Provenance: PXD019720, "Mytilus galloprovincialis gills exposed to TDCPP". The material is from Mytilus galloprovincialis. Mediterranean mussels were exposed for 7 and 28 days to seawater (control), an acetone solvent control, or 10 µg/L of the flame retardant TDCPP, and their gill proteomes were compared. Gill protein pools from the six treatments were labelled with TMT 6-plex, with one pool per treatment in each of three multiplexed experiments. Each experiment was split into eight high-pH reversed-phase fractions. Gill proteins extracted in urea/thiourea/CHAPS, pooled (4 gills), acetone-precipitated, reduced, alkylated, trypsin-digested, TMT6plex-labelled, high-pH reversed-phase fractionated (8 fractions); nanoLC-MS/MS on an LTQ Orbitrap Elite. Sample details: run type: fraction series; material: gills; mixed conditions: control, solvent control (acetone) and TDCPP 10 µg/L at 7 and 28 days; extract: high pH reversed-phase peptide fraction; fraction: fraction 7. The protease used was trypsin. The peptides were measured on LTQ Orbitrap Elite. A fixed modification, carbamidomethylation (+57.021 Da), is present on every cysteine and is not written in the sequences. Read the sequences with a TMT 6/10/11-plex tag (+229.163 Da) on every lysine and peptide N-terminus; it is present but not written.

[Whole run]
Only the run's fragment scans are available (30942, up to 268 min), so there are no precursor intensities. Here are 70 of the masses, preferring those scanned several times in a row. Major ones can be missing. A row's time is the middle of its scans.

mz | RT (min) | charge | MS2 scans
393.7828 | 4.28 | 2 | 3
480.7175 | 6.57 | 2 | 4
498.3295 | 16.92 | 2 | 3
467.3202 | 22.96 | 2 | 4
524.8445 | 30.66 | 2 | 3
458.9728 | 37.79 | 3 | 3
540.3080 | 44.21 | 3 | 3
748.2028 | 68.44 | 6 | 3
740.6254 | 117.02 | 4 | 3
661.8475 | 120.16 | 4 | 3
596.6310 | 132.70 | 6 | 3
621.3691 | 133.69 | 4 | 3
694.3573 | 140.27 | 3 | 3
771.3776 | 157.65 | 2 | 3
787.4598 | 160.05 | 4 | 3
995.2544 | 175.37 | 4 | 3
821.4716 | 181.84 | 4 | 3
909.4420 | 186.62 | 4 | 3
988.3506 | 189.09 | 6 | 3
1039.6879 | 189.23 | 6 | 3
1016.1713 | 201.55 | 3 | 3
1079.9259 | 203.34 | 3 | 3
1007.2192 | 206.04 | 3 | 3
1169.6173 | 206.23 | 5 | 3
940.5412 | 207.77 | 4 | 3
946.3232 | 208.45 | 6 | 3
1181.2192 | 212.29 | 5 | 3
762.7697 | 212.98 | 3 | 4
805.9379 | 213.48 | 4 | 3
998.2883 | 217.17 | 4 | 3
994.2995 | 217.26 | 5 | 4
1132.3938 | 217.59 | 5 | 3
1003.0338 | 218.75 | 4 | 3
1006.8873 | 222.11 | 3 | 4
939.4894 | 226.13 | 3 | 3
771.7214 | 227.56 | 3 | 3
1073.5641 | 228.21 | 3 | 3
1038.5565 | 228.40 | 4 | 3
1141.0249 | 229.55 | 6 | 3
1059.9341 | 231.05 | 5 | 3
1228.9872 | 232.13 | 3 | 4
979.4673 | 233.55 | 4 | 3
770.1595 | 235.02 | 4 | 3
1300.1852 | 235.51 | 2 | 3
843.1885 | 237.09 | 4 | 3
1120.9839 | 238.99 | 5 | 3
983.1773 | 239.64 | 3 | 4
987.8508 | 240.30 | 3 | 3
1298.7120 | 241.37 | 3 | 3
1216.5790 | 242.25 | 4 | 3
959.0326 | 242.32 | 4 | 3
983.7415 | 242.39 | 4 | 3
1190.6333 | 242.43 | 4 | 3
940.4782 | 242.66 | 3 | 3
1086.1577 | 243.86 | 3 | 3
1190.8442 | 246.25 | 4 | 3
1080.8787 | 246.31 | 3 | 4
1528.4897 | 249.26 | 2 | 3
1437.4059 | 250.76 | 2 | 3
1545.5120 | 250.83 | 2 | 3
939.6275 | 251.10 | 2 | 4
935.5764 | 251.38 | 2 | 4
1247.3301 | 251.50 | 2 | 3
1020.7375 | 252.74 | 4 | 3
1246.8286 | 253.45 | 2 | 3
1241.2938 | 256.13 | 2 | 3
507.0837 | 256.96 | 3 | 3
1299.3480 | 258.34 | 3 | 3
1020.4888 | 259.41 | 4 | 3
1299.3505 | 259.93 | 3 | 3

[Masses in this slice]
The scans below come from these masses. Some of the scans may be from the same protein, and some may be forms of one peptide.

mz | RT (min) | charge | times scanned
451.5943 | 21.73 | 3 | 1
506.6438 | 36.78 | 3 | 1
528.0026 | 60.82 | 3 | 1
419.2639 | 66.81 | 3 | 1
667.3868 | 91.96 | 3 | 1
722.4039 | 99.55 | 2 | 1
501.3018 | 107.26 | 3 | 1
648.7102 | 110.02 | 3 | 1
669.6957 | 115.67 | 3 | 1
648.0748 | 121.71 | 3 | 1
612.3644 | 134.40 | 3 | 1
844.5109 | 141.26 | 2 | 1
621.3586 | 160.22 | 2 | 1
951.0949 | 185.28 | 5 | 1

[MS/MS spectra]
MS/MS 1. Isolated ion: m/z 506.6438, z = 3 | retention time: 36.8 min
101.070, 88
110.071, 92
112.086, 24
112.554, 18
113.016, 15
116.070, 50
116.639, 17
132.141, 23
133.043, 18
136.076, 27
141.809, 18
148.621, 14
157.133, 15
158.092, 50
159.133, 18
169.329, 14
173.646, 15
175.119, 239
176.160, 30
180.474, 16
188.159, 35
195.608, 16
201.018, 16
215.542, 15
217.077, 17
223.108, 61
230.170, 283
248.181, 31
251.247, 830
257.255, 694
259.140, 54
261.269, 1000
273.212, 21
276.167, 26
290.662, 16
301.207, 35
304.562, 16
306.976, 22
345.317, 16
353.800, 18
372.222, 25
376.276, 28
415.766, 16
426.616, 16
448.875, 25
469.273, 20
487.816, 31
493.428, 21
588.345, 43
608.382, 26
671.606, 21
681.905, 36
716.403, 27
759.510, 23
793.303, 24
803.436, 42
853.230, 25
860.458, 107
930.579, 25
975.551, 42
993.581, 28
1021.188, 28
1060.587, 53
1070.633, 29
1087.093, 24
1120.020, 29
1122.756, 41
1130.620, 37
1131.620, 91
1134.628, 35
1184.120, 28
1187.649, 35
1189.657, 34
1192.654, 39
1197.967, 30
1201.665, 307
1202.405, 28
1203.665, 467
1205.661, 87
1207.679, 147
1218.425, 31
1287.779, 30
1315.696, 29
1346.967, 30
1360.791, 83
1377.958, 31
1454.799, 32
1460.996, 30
Peptide call: AKGSQAQLTR
ID confidence: fairly high
Protein: Myosin VI (MGAL_10B023042, A0A8B6H0Z6)
Fragment matches:
mz,ion
101.070,imm Q
112.086,imm R-NH3
158.092,y_1-NH3
175.119,y_1
230.170,cleaved tag
259.140,y_2-NH3
273.212,a_1
276.167,y_2
301.207,b_1
372.222,y_3-NH3
588.345,y_5
716.403,y_6
803.436,y_7
860.458,y_8
930.579,b_5

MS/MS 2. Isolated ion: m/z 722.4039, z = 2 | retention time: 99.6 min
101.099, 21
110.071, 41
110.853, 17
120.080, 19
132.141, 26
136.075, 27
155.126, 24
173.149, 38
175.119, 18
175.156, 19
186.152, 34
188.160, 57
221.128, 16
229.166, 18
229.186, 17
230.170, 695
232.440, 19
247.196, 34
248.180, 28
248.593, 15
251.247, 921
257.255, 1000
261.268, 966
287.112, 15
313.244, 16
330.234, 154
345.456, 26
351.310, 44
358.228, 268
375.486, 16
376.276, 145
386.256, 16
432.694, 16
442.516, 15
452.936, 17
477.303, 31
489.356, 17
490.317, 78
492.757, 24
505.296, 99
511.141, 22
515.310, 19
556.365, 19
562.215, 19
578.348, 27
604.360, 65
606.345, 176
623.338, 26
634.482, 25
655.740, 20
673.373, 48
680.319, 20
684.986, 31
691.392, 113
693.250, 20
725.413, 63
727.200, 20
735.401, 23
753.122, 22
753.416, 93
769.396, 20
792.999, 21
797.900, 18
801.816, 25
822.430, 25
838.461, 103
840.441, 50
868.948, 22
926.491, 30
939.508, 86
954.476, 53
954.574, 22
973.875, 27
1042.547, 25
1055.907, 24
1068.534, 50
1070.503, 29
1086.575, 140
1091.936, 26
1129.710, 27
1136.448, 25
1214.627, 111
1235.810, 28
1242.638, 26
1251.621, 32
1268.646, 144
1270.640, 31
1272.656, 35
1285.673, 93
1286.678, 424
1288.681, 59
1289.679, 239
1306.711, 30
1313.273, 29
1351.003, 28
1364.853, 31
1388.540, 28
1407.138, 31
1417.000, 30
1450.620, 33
Peptide call: QFTFSNNK
ID confidence: high
Protein: Neutral alpha-glucosidase AB (MGAL_10B088361, A0A8B6E2Z9)
Fragment matches:
mz,ion
120.080,imm F
230.170,cleaved tag
330.234,a_1
358.228,b_1
376.276,y_1
477.303,a_2
490.317,y_2
505.296,b_2
578.348,a_3
604.360,y_3
606.345,b_3
691.392,y_4
725.413,a_4
735.401,b_4-H2O
753.416,b_4
822.430,b_5-H2O
838.461,y_5
840.441,b_5
939.508,y_6
1068.534,b_7
1086.575,y_7

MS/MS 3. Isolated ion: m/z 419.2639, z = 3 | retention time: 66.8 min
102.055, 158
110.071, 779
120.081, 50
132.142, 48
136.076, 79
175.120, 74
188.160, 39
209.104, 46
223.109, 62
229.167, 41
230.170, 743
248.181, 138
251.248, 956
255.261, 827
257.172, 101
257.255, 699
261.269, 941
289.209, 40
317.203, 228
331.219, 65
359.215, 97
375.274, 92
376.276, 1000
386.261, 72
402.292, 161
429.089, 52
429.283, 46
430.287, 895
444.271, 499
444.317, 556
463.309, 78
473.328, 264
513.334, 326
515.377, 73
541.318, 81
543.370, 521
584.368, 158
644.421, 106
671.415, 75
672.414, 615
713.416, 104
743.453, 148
Peptide call: SLIEAHK
ID confidence: fairly high
Protein: Cytochrome c oxidase copper chaperone (MGAL_10B085303, A0A8B6DD10)
Fragment matches:
mz,ion
102.055,imm E
110.071,imm H
209.104,internal AH
230.170,cleaved tag
257.172,y_2++
289.209,a_1
317.203,b_1
376.276,y_1
402.292,a_2
430.287,b_2
513.334,y_2
515.377,a_3
543.370,b_3
584.368,y_3
644.421,a_4
672.414,b_4
713.416,y_4
743.453,b_5

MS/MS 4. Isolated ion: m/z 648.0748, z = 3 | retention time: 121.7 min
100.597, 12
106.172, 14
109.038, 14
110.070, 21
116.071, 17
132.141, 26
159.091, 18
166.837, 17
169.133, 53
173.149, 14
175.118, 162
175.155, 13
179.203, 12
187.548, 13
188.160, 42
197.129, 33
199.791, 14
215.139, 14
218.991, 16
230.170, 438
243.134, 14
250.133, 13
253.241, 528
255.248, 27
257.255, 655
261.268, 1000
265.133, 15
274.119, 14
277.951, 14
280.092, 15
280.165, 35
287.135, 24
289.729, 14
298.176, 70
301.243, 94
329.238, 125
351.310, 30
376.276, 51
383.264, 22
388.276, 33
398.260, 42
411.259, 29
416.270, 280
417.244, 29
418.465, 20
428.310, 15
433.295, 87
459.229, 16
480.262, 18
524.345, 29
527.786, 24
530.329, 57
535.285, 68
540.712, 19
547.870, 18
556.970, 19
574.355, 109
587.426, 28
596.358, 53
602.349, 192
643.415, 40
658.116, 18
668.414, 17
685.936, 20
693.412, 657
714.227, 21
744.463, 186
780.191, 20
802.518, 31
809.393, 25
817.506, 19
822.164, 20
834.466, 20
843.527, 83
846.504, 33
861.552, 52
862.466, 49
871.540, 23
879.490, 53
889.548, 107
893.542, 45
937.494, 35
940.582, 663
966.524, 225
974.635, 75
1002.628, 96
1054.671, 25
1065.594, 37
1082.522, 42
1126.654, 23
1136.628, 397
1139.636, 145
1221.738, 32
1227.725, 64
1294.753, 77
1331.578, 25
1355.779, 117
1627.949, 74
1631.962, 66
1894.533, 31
Peptide call: KQSSIPVTIIIER
ID confidence: high
Protein: Protocadherin Fat 4 (MGAL_10B040811, A0A8B6CNR6)
Fragment matches:
mz,ion
175.118,y_1
230.170,cleaved tag
287.135,y_2-NH3
417.244,y_3
530.329,y_4
587.426,b_1
643.415,y_5
744.463,y_6
802.518,b_3
843.527,y_7
861.552,a_4
871.540,b_4-H2O
889.548,b_4
940.582,y_8
974.635,a_5
1002.628,b_5
1227.725,y_11
1355.779,y_12

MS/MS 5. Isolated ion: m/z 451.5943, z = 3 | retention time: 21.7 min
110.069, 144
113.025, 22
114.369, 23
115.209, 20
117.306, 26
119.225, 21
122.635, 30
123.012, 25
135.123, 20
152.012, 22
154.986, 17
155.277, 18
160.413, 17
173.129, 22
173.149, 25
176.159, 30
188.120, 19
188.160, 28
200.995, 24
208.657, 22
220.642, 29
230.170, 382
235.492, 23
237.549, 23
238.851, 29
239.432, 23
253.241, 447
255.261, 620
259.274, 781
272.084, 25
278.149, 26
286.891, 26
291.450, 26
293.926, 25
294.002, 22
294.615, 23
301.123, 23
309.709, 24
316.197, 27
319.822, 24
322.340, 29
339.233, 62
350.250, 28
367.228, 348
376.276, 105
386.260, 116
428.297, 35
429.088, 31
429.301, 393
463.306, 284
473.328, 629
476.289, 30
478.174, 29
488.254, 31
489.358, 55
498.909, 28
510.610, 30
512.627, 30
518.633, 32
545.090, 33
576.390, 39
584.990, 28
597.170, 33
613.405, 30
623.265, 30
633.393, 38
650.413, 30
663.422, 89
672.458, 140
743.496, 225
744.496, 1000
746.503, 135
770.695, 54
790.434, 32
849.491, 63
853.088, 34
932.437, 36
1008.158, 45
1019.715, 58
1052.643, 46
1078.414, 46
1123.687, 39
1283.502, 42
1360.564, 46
Peptide call: HHGESLSK
ID confidence: fairly high
Protein: 2'-5'-oligoadenylate synthetase 1 domain-containing protein (MGAL_10B081065, A0A8B6D4F3)
Fragment matches:
mz,ion
110.069,imm H
230.170,cleaved tag
339.233,a_1
367.228,b_1
376.276,y_1
463.306,y_2
476.289,a_2
576.390,y_3
663.422,y_4
849.491,y_6

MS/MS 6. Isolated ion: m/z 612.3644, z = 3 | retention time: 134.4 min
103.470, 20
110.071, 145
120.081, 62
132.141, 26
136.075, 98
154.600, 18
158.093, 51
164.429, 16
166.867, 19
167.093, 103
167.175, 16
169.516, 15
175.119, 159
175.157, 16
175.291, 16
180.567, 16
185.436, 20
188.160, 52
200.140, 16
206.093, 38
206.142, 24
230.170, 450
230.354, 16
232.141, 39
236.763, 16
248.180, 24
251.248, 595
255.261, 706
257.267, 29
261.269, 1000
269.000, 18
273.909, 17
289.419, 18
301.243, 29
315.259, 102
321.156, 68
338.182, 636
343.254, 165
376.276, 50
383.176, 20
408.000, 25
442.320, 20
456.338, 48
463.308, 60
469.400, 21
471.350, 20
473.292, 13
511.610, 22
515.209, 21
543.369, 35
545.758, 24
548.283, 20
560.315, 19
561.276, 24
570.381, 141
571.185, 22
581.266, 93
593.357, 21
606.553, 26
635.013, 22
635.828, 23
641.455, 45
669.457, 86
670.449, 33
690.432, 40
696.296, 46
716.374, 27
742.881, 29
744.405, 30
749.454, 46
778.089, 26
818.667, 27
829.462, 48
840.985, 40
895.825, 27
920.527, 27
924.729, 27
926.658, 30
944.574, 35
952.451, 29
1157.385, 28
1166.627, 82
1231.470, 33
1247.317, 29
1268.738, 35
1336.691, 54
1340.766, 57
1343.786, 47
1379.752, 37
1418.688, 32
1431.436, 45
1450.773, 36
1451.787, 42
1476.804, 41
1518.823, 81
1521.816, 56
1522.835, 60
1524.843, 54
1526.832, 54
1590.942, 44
Peptide call: ILNVLKDQDYR
ID confidence: high
Protein: 2'-5'-oligoadenylate synthetase 1 domain-containing protein (MGAL_10B081065, A0A8B6D4F3)
Fragment matches:
mz,ion
136.075,imm Y
158.093,y_1-NH3
175.119,y_1
230.170,cleaved tag
315.259,a_1
321.156,y_2-NH3
338.182,y_2
343.254,b_1
456.338,b_2
570.381,b_3
581.266,y_4
696.296,y_5
716.374,internal KDQD
749.454,b_9++
1166.627,y_7
1379.752,y_9

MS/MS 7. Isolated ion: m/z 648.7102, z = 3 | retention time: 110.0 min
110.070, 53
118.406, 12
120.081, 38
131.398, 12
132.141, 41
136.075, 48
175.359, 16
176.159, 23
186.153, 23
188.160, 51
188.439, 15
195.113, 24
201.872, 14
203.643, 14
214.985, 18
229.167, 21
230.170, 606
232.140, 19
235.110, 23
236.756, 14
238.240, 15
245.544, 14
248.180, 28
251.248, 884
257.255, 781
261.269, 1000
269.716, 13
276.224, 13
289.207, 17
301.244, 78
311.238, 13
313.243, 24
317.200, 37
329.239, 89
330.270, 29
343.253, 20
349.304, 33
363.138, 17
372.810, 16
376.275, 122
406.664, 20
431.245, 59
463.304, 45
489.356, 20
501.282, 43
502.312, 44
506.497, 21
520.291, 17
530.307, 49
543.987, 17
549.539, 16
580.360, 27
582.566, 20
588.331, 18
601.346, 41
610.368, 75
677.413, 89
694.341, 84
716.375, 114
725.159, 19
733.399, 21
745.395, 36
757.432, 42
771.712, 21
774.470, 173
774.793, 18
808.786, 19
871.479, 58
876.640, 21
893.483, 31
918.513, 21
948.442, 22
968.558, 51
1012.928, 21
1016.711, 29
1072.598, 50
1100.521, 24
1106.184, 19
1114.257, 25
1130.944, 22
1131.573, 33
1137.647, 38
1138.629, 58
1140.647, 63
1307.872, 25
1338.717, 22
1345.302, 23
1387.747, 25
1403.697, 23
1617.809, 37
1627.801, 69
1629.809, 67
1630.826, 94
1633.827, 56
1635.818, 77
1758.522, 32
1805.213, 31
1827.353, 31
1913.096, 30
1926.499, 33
Peptide call: SNVADKNFFSK
ID confidence: fairly high
Protein: Neutral alpha-glucosidase AB (MGAL_10B088361, A0A8B6E2Z9)
Fragment matches:
mz,ion
120.081,imm F
230.170,cleaved tag
289.207,a_1
317.200,b_1
376.275,y_1
431.245,b_2
463.304,y_2
502.312,a_3
530.307,b_3
601.346,b_4
610.368,y_3
716.375,b_5
757.432,y_4
871.479,y_5

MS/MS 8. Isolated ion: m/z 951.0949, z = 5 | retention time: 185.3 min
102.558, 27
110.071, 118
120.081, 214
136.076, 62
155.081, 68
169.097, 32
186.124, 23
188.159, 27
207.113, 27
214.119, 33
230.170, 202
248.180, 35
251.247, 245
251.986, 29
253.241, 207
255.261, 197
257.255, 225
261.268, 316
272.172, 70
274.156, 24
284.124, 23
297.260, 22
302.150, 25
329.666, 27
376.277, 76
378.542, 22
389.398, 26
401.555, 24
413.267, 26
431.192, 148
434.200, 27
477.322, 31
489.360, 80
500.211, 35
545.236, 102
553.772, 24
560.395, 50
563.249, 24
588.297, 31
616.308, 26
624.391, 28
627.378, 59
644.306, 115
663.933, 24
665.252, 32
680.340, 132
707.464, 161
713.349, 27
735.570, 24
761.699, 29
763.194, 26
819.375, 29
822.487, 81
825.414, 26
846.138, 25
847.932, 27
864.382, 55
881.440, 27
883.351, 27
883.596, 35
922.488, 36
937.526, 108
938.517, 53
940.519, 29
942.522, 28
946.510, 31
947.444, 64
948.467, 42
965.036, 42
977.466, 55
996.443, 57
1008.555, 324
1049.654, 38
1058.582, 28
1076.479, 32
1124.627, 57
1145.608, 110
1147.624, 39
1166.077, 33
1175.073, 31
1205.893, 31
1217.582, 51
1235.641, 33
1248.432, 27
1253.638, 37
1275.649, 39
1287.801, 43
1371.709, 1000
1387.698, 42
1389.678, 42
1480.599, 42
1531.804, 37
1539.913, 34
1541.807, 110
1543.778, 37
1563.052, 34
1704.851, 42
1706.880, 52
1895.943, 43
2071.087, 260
Peptide call: SFTDSKPHGPSSVGLDVSFPGFENVYGIPEHADDFALK
ID confidence: fairly high
Protein: Neutral alpha-glucosidase AB (MGAL_10B088361, A0A8B6E2Z9)
Fragment matches:
mz,ion
110.071,imm H
120.081,imm F
136.076,imm Y
155.081,internal GP
186.124,internal NV-CO
214.119,internal NV
230.170,cleaved tag
302.150,internal FPG
376.277,y_1
431.192,internal PGFE
434.200,internal NVYG
489.360,y_2
545.236,internal PGFEN
560.395,y_3
644.306,internal PGFENV
665.252,internal PEHADD
680.340,b_4
707.464,y_4
822.487,y_5
937.526,y_6
1008.555,y_7
1124.627,b_6
1145.608,y_8
1166.077,y_19-NH3++
1371.709,y_10
1389.678,y_23-H2O++
1541.807,y_12
1704.851,y_13
2071.087,b_16

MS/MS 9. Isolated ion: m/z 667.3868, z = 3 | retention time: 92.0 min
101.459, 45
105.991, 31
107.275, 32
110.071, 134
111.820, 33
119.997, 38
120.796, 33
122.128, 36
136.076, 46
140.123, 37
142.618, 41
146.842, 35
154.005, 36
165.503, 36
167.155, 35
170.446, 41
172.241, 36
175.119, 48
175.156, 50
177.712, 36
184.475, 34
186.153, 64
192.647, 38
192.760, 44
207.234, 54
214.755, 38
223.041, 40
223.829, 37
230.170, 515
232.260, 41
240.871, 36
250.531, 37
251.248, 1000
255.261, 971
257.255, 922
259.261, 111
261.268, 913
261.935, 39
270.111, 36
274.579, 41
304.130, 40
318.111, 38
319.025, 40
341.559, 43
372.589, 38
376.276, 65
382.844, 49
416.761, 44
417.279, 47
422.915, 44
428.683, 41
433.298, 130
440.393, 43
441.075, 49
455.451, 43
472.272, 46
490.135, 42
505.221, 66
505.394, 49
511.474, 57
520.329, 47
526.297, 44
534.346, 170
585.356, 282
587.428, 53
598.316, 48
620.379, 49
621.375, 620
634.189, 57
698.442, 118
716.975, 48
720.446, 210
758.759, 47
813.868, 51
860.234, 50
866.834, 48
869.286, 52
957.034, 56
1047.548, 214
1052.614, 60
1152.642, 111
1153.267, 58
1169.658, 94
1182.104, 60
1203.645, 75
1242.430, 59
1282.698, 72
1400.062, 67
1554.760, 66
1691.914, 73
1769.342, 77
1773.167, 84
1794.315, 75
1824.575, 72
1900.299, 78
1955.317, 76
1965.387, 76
Peptide call: KMFEGTQVSTGK
ID confidence: fairly high
Protein: Myosin VI (MGAL_10B023042, A0A8B6H0Z6)
Fragment matches:
mz,ion
230.170,cleaved tag
376.276,y_1
433.298,y_2
526.297,b_5++
534.346,y_3
587.428,b_1
621.375,y_4
720.446,y_5
1152.642,b_6
1282.698,y_10

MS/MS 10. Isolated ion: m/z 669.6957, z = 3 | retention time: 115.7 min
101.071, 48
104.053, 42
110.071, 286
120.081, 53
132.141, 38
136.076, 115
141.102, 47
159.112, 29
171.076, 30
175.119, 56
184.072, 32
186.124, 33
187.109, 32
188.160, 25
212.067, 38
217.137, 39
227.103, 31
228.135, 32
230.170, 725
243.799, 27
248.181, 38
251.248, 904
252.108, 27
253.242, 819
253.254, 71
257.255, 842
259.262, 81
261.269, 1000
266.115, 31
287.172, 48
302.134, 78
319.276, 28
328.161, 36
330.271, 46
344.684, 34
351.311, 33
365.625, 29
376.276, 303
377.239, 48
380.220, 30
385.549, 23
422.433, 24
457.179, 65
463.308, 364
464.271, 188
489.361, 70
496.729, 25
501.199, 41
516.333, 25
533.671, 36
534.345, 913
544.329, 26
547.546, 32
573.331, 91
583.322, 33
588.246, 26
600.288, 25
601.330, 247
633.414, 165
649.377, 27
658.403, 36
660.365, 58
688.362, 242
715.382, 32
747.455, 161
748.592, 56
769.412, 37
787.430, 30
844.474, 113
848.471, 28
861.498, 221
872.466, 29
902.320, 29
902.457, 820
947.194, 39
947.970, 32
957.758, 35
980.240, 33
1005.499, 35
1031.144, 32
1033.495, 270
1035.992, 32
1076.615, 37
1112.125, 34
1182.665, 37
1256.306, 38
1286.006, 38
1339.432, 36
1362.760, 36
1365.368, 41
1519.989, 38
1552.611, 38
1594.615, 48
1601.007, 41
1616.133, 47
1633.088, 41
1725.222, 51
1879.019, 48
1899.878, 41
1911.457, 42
Peptide call: FSHSVDMINNVASK
ID confidence: high
Protein: Neutral alpha-glucosidase AB (MGAL_10B088361, A0A8B6E2Z9)
Fragment matches:
mz,ion
104.053,imm M
110.071,imm H
120.081,imm F
230.170,cleaved tag
302.134,internal SVD
328.161,internal NNV
344.684,b_4++
376.276,y_1
377.239,b_1
463.308,y_2
464.271,b_2
516.333,y_3-H2O
534.345,y_3
573.331,a_3
583.322,b_3-H2O
601.330,b_3
633.414,y_4
660.365,y_10++
688.362,b_4
747.455,y_5
769.412,b_5-H2O
787.430,b_5
844.474,y_6-NH3
861.498,y_6
902.457,b_6
1005.499,a_7
1033.495,b_7

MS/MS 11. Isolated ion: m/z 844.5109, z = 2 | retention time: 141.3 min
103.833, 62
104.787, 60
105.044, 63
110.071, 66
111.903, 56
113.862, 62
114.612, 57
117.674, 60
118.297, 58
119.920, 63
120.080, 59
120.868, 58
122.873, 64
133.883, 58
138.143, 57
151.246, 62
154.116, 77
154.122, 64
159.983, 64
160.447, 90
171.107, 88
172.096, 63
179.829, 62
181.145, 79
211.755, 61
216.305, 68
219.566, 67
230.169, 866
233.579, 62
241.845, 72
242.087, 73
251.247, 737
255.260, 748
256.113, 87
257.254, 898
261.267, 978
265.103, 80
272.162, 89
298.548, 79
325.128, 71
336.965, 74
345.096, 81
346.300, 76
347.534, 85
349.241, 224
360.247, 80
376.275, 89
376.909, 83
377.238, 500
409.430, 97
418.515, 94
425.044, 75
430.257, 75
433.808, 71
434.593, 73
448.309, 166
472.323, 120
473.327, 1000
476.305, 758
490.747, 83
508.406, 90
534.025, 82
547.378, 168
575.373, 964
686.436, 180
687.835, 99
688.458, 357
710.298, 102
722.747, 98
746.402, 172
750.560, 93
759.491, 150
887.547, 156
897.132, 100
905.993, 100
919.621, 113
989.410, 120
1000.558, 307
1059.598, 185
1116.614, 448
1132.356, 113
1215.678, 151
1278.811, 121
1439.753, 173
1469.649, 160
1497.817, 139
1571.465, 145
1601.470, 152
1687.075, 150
Peptide call: FVVIAQDGGVPK
ID confidence: high
Protein: Protocadherin Fat 4 (MGAL_10B040811, A0A8B6CNR6)
Fragment matches:
mz,ion
120.080,imm F
230.169,cleaved tag
349.241,a_1
376.275,y_1
377.238,b_1
448.309,a_2
473.327,y_2
476.305,b_2
547.378,a_3
575.373,b_3
686.436,y_5
688.458,b_4
759.491,b_5
887.547,b_6
1000.558,y_8
1059.598,b_8
1116.614,b_9
1215.678,b_10

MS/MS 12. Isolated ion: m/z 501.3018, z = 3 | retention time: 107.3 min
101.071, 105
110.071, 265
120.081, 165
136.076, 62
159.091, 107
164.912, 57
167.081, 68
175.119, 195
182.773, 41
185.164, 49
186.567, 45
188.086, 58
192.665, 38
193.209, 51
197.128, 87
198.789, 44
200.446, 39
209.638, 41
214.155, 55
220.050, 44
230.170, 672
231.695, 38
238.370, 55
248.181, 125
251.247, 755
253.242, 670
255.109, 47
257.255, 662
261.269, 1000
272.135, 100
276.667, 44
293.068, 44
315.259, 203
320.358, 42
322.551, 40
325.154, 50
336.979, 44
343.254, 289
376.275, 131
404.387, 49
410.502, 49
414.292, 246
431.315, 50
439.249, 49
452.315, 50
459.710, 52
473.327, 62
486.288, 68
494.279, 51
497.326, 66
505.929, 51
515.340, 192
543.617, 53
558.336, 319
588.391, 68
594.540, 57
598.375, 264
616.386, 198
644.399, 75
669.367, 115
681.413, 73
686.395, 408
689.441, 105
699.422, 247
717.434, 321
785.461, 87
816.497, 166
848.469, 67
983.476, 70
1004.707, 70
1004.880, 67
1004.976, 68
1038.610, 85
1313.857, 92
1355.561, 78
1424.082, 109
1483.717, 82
Peptide call: IATTTVQIGVNR
ID confidence: high
Protein: Protocadherin Fat 4 (MGAL_10B040811, A0A8B6CNR6)
Fragment matches:
mz,ion
101.071,imm Q
175.119,y_1
230.170,cleaved tag
272.135,y_2-NH3
315.259,a_1
343.254,b_1
414.292,b_2
494.279,y_9++
497.326,b_3-H2O
515.340,b_3
558.336,y_5
588.391,a_4
598.375,b_4-H2O
616.386,b_4
669.367,y_6-NH3
686.395,y_6
689.441,a_5
699.422,b_5-H2O
717.434,b_5
785.461,y_7
816.497,b_6

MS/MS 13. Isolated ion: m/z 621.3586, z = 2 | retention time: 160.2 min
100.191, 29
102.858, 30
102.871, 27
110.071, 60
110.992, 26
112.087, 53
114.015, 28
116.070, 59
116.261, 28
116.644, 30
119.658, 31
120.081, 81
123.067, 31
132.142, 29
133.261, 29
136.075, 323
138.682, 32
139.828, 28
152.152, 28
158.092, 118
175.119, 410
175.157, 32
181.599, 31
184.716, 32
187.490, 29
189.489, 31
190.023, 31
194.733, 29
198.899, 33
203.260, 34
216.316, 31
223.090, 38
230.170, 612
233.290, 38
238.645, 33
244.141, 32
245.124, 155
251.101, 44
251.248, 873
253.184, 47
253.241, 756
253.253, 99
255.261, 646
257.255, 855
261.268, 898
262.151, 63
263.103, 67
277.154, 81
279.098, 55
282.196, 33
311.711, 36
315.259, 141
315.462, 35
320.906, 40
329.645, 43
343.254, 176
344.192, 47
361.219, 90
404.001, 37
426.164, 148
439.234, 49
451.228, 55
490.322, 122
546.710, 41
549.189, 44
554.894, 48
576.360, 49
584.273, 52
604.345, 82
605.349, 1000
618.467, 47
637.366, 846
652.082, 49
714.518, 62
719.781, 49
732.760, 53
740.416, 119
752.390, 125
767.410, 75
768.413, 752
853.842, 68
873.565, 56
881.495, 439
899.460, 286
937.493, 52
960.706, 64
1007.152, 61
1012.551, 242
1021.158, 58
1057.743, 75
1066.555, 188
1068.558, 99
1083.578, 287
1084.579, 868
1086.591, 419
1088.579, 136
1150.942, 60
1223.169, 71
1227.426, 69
Peptide call: LFDYIVSR
ID confidence: high
Protein: Myosin VI (MGAL_10B023042, A0A8B6H0Z6)
Fragment matches:
mz,ion
112.087,imm R-NH3
120.081,imm F
136.075,imm Y
158.092,y_1-NH3
175.119,y_1
230.170,cleaved tag
244.141,y_2-H2O
245.124,y_2-NH3
262.151,y_2
315.259,a_1
343.254,b_1
344.192,y_3-NH3
361.219,y_3
426.164,internal FDY
490.322,b_2
605.349,b_3
637.366,y_5
740.416,a_4
752.390,y_6
768.413,b_4
881.495,b_5
899.460,y_7

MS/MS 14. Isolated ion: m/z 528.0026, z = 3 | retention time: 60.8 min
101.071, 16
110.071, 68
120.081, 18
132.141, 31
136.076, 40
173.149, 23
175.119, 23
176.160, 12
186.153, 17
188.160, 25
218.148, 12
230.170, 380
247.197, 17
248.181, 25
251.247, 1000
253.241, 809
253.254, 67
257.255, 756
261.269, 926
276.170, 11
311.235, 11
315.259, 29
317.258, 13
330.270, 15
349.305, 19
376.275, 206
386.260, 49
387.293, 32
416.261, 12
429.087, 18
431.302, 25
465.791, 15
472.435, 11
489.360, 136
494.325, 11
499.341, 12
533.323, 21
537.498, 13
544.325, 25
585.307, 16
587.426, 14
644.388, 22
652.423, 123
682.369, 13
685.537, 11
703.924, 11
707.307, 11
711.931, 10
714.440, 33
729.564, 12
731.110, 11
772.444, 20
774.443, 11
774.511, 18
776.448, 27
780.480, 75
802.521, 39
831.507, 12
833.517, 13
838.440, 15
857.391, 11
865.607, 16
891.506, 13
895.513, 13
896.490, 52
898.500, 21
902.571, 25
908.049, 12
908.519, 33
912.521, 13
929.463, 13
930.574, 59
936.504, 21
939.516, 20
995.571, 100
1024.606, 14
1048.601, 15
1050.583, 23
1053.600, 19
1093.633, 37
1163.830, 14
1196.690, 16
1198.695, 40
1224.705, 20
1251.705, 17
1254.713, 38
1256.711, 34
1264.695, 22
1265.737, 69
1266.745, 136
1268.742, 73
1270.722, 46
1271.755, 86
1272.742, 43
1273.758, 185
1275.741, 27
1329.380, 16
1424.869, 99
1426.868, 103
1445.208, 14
Peptide call: KSQQYLK
ID confidence: fairly high
Protein: Myosin VI (MGAL_10B023042, A0A8B6H0Z6)
Fragment matches:
mz,ion
101.071,imm Q
136.076,imm Y
230.170,cleaved tag
376.275,y_1
465.791,b_4++
489.360,y_2
587.426,b_1
652.423,y_3
780.480,y_4
802.521,b_3
891.506,y_5-NH3
930.574,b_4
995.571,y_6
1093.633,b_5

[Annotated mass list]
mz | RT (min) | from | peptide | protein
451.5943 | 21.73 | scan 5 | HHGESLSK | 2'-5'-oligoadenylate synthetase 1 domain-containing protein (A0A8B6D4F3)
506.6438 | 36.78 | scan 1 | AKGSQAQLTR | Myosin VI (A0A8B6H0Z6)
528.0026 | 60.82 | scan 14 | KSQQYLK | Myosin VI (A0A8B6H0Z6)
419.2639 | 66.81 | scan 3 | SLIEAHK | Cytochrome c oxidase copper chaperone (A0A8B6DD10)
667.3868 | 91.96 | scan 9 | KMFEGTQVSTGK | Myosin VI (A0A8B6H0Z6)
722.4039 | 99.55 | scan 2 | QFTFSNNK | Neutral alpha-glucosidase AB (A0A8B6E2Z9)
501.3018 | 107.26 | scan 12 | IATTTVQIGVNR | Protocadherin Fat 4 (A0A8B6CNR6)
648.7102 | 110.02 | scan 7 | SNVADKNFFSK | Neutral alpha-glucosidase AB (A0A8B6E2Z9)
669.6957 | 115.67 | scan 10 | FSHSVDMINNVASK | Neutral alpha-glucosidase AB (A0A8B6E2Z9)
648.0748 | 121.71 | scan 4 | KQSSIPVTIIIER | Protocadherin Fat 4 (A0A8B6CNR6)
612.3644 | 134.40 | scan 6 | ILNVLKDQDYR | 2'-5'-oligoadenylate synthetase 1 domain-containing protein (A0A8B6D4F3)
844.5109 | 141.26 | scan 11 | FVVIAQDGGVPK | Protocadherin Fat 4 (A0A8B6CNR6)
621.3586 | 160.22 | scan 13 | LFDYIVSR | Myosin VI (A0A8B6H0Z6)
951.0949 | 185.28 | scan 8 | SFTDSKPHGPSSVGLDVSFPGFENVYGIPEHADDFALK | Neutral alpha-glucosidase AB (A0A8B6E2Z9)

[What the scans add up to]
- Scans 1, 9, 13 and 14: 4 peptides of Myosin VI (MGAL_10B023042, A0A8B6H0Z6). These scans cover residues 297-303, 433-440, 621-632 and 852-861 of its 1258 residues.
- Scans 2, 7, 8 and 10: 4 peptides of Neutral alpha-glucosidase AB (MGAL_10B088361, A0A8B6E2Z9). These scans cover residues 227-264, 322-332, 441-454 and 858-865 of its 938 residues.
- Scans 4, 11 and 12: 3 peptides of Protocadherin Fat 4 (MGAL_10B040811, A0A8B6CNR6). These scans cover residues 1731-1742 and 2675-2699 of its 3440 residues.
- Scans 5 and 6: 2 peptides of 2'-5'-oligoadenylate synthetase 1 domain-containing protein (MGAL_10B081065, A0A8B6D4F3). These scans cover residues 41-48 and 318-328 of its 334 residues.